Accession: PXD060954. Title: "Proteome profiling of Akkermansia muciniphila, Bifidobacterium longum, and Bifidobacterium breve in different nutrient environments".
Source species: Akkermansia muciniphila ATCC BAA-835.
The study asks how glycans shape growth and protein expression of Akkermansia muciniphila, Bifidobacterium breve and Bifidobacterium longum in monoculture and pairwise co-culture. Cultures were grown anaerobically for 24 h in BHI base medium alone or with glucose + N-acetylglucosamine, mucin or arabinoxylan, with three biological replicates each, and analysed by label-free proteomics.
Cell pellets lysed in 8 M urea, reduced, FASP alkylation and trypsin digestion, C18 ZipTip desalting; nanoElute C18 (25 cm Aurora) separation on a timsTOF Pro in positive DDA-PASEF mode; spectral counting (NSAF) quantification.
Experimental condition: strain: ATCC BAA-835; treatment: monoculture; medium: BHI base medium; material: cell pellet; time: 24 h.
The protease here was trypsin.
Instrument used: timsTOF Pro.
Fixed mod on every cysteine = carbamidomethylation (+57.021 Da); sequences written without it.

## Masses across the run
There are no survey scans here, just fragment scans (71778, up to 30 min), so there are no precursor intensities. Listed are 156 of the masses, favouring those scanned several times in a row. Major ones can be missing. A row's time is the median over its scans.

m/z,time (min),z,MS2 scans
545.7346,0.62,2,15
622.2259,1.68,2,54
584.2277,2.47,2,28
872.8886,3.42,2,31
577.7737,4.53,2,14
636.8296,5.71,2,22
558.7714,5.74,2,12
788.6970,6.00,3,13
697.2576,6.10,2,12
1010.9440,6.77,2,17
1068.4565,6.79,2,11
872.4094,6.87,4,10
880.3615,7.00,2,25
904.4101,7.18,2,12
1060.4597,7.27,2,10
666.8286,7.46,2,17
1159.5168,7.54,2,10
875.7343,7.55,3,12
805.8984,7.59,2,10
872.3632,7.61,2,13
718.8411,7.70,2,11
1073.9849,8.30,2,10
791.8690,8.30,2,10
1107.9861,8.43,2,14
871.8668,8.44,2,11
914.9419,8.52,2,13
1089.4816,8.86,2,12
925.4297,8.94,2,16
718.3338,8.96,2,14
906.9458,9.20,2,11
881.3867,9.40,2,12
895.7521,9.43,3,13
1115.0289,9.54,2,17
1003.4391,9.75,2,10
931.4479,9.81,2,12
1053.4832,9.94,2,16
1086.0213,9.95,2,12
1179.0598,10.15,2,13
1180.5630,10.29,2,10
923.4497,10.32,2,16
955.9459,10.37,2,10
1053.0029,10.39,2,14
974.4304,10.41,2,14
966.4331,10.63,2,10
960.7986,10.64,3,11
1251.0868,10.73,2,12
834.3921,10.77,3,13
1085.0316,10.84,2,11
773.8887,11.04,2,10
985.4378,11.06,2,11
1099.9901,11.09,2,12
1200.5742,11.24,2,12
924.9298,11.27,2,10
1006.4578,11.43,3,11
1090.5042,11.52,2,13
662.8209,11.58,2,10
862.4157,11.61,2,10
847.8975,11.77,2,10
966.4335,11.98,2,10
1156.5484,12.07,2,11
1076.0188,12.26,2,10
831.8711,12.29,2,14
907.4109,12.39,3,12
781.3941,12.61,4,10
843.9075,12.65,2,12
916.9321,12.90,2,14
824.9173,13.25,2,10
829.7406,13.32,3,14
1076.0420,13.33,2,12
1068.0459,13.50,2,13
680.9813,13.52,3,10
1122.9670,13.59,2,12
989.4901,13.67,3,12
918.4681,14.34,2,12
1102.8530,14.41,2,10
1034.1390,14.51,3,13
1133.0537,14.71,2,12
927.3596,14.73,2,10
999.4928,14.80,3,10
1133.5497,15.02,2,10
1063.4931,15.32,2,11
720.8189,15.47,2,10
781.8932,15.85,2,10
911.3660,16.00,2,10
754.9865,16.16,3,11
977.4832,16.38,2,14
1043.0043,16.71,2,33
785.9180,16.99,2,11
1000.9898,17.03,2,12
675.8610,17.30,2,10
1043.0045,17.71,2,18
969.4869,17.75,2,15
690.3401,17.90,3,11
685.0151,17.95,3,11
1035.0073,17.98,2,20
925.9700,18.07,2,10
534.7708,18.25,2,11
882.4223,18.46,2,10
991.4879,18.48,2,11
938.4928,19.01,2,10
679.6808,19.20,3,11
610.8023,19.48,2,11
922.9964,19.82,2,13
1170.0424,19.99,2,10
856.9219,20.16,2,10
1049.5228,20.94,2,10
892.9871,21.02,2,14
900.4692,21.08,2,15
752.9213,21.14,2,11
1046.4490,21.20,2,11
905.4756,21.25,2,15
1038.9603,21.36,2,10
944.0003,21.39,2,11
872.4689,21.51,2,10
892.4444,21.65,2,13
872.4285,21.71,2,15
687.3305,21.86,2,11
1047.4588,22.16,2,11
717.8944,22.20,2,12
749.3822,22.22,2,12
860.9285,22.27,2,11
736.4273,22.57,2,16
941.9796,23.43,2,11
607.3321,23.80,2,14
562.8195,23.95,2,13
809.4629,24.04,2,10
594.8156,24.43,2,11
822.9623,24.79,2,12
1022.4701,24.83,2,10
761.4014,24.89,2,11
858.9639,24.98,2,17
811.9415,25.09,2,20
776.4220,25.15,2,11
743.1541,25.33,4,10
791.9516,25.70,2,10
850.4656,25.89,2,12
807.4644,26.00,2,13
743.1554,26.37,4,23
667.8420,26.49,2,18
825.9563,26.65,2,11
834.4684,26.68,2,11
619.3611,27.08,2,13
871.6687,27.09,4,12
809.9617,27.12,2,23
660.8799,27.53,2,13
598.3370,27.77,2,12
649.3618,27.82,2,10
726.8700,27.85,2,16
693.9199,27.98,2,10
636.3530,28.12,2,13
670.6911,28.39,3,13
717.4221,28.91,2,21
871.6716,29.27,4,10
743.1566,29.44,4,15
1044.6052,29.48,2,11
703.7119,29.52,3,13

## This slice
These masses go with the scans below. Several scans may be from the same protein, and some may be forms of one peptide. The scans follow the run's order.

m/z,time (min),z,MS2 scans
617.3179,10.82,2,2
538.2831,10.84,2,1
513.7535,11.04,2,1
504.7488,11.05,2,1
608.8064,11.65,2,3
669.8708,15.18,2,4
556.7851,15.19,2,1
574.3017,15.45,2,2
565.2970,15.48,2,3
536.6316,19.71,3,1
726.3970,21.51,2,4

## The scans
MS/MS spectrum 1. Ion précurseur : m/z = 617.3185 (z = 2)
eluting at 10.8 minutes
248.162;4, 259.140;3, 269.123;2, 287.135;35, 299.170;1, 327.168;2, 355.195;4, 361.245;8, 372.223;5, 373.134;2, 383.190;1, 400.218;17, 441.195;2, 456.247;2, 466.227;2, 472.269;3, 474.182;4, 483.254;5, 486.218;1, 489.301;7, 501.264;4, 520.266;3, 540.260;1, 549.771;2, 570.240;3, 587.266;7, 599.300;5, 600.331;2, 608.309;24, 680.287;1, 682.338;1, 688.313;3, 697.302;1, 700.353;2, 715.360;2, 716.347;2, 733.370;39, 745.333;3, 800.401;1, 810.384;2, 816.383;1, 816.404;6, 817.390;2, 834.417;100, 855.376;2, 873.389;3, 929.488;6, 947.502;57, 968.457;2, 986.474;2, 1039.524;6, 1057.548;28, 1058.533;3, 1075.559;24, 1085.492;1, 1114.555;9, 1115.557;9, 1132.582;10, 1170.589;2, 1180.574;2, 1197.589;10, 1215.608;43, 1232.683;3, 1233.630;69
Ions assigned:
y2: 248.162
y3: 361.245
y4: 489.301
y6: 733.370
y7: 834.417
y8: 947.502
y9: 1075.559
y10: 1132.582
b3: 287.135
b4: 400.218
b5: 501.264
b7: 745.333
b8: 873.389
b9: 986.474
y5-H2O: 600.331
y6-H2O: 715.360
y6-NH3: 716.347
y7-H2O: 816.404
y7-NH3: 817.390
y8-H2O: 929.488
y9-H2O: 1057.548
y9-NH3: 1058.533
y10-NH3: 1115.557
b3-H2O: 269.123
b4-NH3: 383.190
b5-H2O: 483.254
b8-H2O: 855.376
b9-H2O: 968.457
a3: 259.140
a4: 372.223
parent-H2O++: 608.309
parent: 1233.630
int GQL: 299.170
int DEQ: 373.134
int TDEQ: 474.182
int DEQL: 486.218
Possible identities:
- TGQLTDEQLTK (confident)
From: Small ribosomal subunit protein uS13 (rpsM, B2UNG5)

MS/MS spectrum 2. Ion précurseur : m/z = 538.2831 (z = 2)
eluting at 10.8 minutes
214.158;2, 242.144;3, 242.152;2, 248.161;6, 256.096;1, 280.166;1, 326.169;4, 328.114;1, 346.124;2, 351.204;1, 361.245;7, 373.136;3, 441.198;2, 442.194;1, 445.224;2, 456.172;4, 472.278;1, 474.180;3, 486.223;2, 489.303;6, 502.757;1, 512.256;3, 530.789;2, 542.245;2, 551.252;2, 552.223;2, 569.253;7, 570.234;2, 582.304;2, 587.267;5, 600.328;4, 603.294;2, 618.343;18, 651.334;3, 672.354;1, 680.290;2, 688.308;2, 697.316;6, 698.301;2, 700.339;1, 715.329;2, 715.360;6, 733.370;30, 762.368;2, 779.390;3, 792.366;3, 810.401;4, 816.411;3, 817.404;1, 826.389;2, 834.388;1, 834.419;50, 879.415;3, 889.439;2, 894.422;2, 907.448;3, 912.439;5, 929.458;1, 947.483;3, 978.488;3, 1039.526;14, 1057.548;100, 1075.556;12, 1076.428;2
Relative to scan 1, the neutral mass is about 158.07 Da lighter. Shared peaks include scan 1's y2, y3, y4, y6 and y7. Shifted by that mass: that scan's b4 to 242.152 (b2 here), b7 to 587.267 (b5 here), b8 to 715.329 (b6 here).
Ions assigned:
y2: 248.161
y3: 361.245
y4: 489.303
y5: 618.343
y6: 733.370
y7: 834.419
b2: 242.152
b5: 587.267
b6: 715.329
b8: 929.458
y4-NH3: 472.278
y5-H2O: 600.328
y6-H2O: 715.360
y7-H2O: 816.411
y7-NH3: 817.404
b3-NH3: 326.169
b4-NH3: 441.198
b5-H2O: 569.253
b5-NH3: 570.234
b6-H2O: 697.316
b6-NH3: 698.301
b7-H2O: 810.401
b8-NH3: 912.439
a2: 214.158
parent: 1075.556
int TDE-H2O: 328.114
int TDE: 346.124
int DEQ: 373.136
int TDEQ: 474.180
int DEQL: 486.223
Possible identities:
- QLTDEQLTK (confident)
From: Small ribosomal subunit protein uS13 (rpsM, B2UNG5)

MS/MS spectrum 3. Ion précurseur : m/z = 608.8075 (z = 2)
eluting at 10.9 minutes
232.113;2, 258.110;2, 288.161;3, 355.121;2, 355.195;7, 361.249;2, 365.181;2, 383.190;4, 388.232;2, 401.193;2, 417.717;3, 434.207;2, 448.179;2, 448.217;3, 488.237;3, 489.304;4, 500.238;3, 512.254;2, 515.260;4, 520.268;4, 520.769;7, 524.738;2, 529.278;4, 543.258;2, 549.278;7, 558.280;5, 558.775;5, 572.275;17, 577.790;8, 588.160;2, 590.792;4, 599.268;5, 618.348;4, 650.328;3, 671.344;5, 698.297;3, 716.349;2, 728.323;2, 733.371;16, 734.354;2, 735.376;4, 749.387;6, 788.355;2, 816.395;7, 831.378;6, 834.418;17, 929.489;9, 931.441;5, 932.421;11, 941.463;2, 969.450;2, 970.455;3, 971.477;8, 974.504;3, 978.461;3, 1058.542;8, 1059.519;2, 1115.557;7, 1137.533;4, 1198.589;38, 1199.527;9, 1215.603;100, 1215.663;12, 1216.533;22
Compared with scan 1, the neutral mass is about 17.02 Da lighter. Shared peaks include that scan's y3, y4, y6 and y7. Moved by the same mass: scan 1's b4 to 383.190, b7 to 728.323, b9 to 969.450, y9 to 1058.542, y10 to 1115.557.
Ions assigned:
y3: 361.249
y4: 489.304
y5: 618.348
y6: 733.371
y7: 834.418
y7++: 417.717
y9: 1058.542
y10: 1115.557
y10++: 558.280
b4: 383.190
b6: 599.268
b7: 728.323
b9: 969.450
y6-NH3: 716.349
y7-H2O: 816.395
y8-H2O: 929.489
y9-H2O++: 520.769
y10-H2O++: 549.278
b4-H2O: 365.181
a4: 355.195
a9: 941.463
Possible identities:
- TGQ(-nh3)LTDEQLTK (leaning)
From: Small ribosomal subunit protein uS13 (rpsM, B2UNG5), if the peptide is right

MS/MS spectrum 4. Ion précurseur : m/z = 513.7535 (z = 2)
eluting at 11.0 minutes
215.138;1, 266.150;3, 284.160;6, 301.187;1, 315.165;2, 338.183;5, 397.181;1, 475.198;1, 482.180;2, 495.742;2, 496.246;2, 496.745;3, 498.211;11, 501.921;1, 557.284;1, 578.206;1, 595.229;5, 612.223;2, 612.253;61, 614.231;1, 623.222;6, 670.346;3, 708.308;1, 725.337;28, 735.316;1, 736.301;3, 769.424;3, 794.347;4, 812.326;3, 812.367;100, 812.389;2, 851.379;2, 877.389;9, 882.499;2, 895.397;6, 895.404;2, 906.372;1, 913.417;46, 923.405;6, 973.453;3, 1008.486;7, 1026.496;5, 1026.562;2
Ions assigned:
y2: 338.183
y3: 498.211
y4: 612.253
y5: 725.337
y6: 812.367
y7: 913.417
b2: 215.138
y4-NH3: 595.229
y5-NH3: 708.308
y7-H2O: 895.404
b3-H2O: 284.160
parent: 1026.496
int SIN: 315.165
int SINC: 475.198
Possible identities:
- LTSINCYR (confident)
From: Small ribosomal subunit protein uS13 (rpsM, B2UNG5)

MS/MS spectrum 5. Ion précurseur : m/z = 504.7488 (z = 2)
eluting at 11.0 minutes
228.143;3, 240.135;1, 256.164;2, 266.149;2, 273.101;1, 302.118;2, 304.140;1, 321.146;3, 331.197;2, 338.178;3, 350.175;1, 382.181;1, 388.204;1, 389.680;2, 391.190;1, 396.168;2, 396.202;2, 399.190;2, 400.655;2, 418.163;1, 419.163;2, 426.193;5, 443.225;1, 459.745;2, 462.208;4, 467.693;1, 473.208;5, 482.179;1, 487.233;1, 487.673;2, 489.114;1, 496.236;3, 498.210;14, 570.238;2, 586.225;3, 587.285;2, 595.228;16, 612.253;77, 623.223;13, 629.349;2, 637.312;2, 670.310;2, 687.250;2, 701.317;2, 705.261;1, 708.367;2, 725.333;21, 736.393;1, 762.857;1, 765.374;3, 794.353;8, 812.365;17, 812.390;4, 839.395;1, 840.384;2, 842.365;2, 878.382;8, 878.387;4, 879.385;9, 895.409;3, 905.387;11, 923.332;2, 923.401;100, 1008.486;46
Compared with scan 4, this peptide measures about 18.01 Da lighter. The peaks in common include scan 4's y2, y3, y4, y5 and y6. Shifted by that mass: scan 4's y7 to 895.409.
Ions assigned:
y2: 338.178
y3: 498.210
y4: 612.253
y5: 725.333
y6: 812.365
y7: 895.409
y4-NH3: 595.228
y6-H2O: 794.353
y7-NH3: 878.382
b3-H2O: 266.149
a3: 256.164
parent-NH3++: 496.236
parent: 1008.486
y7-NH3 M+1: 879.385
Possible identities:
- LT(-h2o)SINCYR (fairly confident)
From: Small ribosomal subunit protein uS13 (rpsM, B2UNG5)

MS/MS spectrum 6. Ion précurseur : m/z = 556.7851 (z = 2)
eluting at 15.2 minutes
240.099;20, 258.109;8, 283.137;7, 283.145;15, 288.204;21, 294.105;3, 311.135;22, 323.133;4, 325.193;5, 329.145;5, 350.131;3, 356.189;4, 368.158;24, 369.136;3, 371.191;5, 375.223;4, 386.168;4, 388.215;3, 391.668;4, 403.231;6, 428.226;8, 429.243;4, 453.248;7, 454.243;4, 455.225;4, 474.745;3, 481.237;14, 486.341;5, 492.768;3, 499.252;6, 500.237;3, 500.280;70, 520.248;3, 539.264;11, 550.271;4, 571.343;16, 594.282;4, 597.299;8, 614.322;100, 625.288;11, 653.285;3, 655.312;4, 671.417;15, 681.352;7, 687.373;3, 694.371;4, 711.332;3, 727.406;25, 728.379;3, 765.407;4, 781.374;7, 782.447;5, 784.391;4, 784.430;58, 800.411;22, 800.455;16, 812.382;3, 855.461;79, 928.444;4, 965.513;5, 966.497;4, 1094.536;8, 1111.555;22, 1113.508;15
Ions assigned:
y2: 288.204
y3: 403.231
y4: 500.280
y5: 614.322
y6: 727.406
y7: 784.430
y8: 855.461
b2: 258.109
b3: 329.145
b4: 386.168
b5: 499.252
y5-NH3: 597.299
y9-H2O: 965.513
y9-NH3: 966.497
b2-H2O: 240.099
b3-H2O: 311.135
b4-H2O: 368.158
b4-NH3: 369.136
b5-H2O: 481.237
Possible identities:
- EQAGINPDIR (confident)
From: Small ribosomal subunit protein uS13 (rpsM, B2UNG5)

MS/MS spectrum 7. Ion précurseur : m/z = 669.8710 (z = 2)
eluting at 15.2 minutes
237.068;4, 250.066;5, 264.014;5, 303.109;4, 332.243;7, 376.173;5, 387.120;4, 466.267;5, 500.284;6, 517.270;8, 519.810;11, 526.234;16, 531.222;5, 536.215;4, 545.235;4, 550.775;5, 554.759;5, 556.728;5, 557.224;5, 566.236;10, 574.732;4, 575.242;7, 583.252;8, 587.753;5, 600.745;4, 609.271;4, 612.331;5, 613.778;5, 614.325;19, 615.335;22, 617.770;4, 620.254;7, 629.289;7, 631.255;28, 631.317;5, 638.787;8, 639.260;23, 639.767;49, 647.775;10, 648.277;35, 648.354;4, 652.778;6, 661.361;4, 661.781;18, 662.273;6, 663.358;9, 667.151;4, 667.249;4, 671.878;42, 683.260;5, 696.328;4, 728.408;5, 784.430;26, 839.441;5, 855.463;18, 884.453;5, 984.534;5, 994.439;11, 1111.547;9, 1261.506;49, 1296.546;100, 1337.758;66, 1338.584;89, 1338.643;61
Against scan 6, the neutral mass is about 226.17 Da heavier. The peaks in common include scan 6's y4, y5, y7 and y8. Shifted by that mass: scan 6's b4 to 612.331 (b6 here).
Ions assigned:
y4: 500.284
y5: 614.325
y7: 784.430
y8: 855.463
b6: 612.331
b4-H2O: 466.267
parent-NH3++: 661.361
Possible identities:
- ILEQAGINPDIR (fairly confident)
From: Small ribosomal subunit protein uS13 (rpsM, B2UNG5)

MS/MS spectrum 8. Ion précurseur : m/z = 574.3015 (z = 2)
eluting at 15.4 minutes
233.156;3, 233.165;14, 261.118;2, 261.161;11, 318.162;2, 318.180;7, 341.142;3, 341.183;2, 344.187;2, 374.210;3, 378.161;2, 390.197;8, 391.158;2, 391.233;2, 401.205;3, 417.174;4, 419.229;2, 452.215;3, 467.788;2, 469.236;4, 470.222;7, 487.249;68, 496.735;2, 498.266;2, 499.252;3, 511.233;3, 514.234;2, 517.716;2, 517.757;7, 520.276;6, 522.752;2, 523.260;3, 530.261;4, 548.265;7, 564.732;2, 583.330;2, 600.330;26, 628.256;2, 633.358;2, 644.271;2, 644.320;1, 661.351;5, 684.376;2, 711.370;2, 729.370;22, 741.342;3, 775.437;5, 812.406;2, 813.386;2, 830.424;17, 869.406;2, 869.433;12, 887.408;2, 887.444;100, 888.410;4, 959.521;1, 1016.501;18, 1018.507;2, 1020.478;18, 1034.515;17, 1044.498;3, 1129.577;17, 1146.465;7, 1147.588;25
Ions assigned:
y3: 390.197
y4: 487.249
y5: 600.330
y6: 729.370
y7: 830.424
y8: 887.444
y9: 1034.515
y9++: 517.757
b2: 261.161
b3: 318.180
b4: 419.229
b5: 548.265
b6: 661.351
y4-H2O: 469.236
y4-NH3: 470.222
y6-H2O: 711.370
y7-H2O: 812.406
y7-NH3: 813.386
y8-H2O: 869.433
y9-H2O: 1016.501
b5-H2O: 530.261
a2: 233.165
a4: 391.233
a5: 520.276
a6: 633.358
parent: 1147.588
int PNE: 341.142
int GTEI: 401.205
Possible identities:
- LFGTEIPNEK (confident)
From: Small ribosomal subunit protein uS13 (rpsM, B2UNG5)

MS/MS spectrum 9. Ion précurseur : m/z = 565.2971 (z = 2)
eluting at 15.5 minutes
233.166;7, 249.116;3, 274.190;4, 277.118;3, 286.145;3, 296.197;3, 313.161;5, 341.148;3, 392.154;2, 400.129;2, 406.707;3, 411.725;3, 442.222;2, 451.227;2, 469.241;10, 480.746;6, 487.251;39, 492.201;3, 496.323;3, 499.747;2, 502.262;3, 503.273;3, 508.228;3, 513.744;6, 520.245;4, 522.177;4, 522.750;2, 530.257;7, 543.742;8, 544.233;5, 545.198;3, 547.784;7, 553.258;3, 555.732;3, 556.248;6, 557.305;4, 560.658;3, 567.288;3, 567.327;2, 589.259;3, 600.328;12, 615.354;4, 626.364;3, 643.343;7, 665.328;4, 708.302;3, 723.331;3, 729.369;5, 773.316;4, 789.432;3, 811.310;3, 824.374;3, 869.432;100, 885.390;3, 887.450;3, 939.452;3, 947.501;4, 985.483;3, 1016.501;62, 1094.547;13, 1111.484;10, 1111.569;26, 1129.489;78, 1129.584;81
Relative to scan 8, this peptide measures about 18.01 Da lighter. The peaks in common include that scan's y4, y5 and y6. Shifted by that mass: that scan's b5 to 530.257, b6 to 643.343, y8 to 869.432, y9 to 1016.501.
Ions assigned:
y4: 487.251
y5: 600.328
y6: 729.369
y7++: 406.707
y8: 869.432
y9: 1016.501
b5: 530.257
b6: 643.343
y4-H2O: 469.241
y9-H2O++: 499.747
a2: 233.166
a5: 502.262
parent: 1129.584
Possible identities:
- LFGT(-h2o)EIPNEK (fairly confident)
From: Small ribosomal subunit protein uS13 (rpsM, B2UNG5)

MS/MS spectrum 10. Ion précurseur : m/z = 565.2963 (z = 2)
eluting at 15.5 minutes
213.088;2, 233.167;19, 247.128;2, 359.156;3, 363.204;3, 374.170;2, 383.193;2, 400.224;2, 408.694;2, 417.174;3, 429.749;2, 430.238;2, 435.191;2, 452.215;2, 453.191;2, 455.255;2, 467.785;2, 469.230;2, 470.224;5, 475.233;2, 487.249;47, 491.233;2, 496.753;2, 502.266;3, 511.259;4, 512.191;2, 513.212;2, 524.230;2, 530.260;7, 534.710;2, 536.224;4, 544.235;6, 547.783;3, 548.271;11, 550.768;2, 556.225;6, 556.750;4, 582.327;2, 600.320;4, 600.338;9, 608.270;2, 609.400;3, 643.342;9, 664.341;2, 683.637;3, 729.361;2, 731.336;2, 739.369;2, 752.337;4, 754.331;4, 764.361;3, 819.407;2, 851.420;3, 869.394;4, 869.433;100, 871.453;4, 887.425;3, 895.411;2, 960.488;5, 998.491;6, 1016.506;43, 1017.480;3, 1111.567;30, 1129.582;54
Ions assigned:
y4: 487.249
y5: 600.338
y8: 869.433
y9: 1016.506
b5: 530.260
b6: 643.342
y4-NH3: 470.224
y5-H2O: 582.327
y8-H2O: 851.420
y9-H2O: 998.491
a2: 233.167
a5: 502.266
parent: 1129.582
int T(-h2o)E: 213.088
int GT(-h2o)EI: 383.193
int FGT(-h2o)E: 417.174
Possible identities:
- LFGT(-h2o)EIPNEK (doubtful)
- LFGTE(-h2o)IPNEK (doubtful)
From: Small ribosomal subunit protein uS13 (rpsM, B2UNG5), if the peptide is right

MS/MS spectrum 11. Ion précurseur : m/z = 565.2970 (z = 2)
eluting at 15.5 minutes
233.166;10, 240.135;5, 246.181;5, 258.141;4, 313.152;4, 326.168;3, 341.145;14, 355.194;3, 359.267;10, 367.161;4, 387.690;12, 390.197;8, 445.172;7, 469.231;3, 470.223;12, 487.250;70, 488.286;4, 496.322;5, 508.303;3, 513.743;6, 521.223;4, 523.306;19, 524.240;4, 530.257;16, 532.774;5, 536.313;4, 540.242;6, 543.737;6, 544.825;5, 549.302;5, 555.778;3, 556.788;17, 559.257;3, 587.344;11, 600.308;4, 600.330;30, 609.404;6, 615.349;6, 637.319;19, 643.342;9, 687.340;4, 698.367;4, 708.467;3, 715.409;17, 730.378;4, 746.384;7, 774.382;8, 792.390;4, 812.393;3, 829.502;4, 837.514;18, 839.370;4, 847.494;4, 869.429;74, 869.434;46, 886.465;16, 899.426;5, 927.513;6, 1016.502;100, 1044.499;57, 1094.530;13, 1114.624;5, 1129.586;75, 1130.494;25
The same precursor as scan 9 and at about the same time. Recurring here: that scan's b5, b6, y4, y5, y8 and y9.
Ions assigned:
y3: 390.197
y4: 487.250
y5: 600.330
y8: 869.434
y9: 1016.502
b5: 530.257
b6: 643.342
y2-H2O: 258.141
y4-NH3: 470.223
a2: 233.166
a6: 615.349
parent-NH3++: 556.788
parent: 1129.586
int T(-h2o)EI: 326.168
int PNE: 341.145
Possible identities:
- LFGT(-h2o)EIPNEK (leaning)
- LFGTE(-h2o)IPNEK (doubtful)
From: Small ribosomal subunit protein uS13 (rpsM, B2UNG5)

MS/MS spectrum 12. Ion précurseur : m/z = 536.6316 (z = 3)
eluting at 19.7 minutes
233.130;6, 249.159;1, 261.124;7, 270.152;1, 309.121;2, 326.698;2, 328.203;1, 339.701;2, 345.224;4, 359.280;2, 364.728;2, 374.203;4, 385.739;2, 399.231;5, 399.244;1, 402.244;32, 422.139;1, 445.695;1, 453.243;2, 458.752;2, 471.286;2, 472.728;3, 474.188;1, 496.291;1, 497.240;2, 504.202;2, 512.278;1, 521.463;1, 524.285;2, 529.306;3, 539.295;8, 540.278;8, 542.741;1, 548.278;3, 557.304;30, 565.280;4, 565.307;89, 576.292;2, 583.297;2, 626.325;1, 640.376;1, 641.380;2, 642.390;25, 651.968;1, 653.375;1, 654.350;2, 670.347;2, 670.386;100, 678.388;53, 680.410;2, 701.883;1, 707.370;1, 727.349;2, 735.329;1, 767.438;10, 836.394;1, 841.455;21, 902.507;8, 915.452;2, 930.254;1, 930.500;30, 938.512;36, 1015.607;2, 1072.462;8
Ions assigned:
y3: 345.224
y4: 402.244
y5: 565.307
y6: 678.388
y6++: 339.701
y7: 841.455
y8: 938.512
b3: 399.231
b5: 557.304
b6: 670.386
b7: 767.438
b8: 930.500
y5-NH3: 548.278
b4-NH3: 453.243
b5-H2O: 539.295
b5-NH3: 540.278
b5-H2O++: 270.152
a5: 529.306
a6: 642.390
a8: 902.507
int PY: 261.124
int LPY: 374.203
int YIYG: 497.240
int PYIYGI: 707.370
Possible identities:
- RIEASLPYIYGIGR (confident)
From: Small ribosomal subunit protein uS13 (rpsM, B2UNG5)

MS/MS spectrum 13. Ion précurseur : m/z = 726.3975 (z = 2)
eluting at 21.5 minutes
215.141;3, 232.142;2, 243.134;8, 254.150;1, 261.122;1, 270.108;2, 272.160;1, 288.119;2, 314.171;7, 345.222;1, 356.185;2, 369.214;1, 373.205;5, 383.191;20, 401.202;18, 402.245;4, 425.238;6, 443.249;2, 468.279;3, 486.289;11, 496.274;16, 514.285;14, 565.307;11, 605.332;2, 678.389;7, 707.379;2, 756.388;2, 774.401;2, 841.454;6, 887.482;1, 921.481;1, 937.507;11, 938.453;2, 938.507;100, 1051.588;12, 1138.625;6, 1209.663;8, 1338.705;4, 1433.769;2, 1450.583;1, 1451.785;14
Compared with scan 12, this peptide measures about 156.09 Da lighter. The peaks in common include scan 12's y3, y4, y5, y6, y7 and y8. Shifted by that mass: scan 12's b3 to 243.134 (b2 here), b5 to 401.202 (b4 here), b6 to 514.285 (b5 here), b8 to 774.401 (b7 here).
Ions assigned:
y2: 232.142
y3: 345.222
y4: 402.245
y5: 565.307
y6: 678.389
y7: 841.454
y8: 938.507
y9: 1051.588
y10: 1138.625
y11: 1209.663
y11++: 605.332
y12: 1338.705
b2: 243.134
b3: 314.171
b4: 401.202
b5: 514.285
b7: 774.401
b8: 887.482
y8-NH3: 921.481
b4-H2O: 383.191
b5-H2O: 496.274
b7-H2O: 756.388
a2: 215.141
a4: 373.205
a5: 486.289
parent: 1451.785
int ASL-H2O: 254.150
int PY: 261.122
int EAS-H2O: 270.108
int ASL: 272.160
int EAS: 288.119
int ASLP: 369.214
int PYIYGI: 707.379
Possible identities:
- IEASLPYIYGIGR (confident)
From: Small ribosomal subunit protein uS13 (rpsM, B2UNG5)

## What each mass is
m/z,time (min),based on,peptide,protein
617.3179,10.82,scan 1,TGQLTDEQLTK,rpsM
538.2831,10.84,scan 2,QLTDEQLTK,rpsM
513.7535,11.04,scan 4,LTSINCYR,rpsM
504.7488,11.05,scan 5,LT(-h2o)SINCYR,rpsM
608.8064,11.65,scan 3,TGQ(-nh3)LTDEQLTK (uncertain),"rpsM, if the peptide is right"
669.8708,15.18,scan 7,ILEQAGINPDIR,rpsM
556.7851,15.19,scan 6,EQAGINPDIR,rpsM
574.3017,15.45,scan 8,LFGTEIPNEK,rpsM
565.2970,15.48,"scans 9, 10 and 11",LFGT(-h2o)EIPNEK,rpsM
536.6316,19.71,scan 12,RIEASLPYIYGIGR,rpsM
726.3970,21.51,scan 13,IEASLPYIYGIGR,rpsM

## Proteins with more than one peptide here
- Scans 1, 2, 4, 5, 6, 7, 8, 9, 11, 12 and 13: 8 peptides of Small ribosomal subunit protein uS13 (rpsM, B2UNG5). These scans cover residues 4-27, 33-55 and 82-89 of its 125 residues. Scans 3 and 10 may belong here too.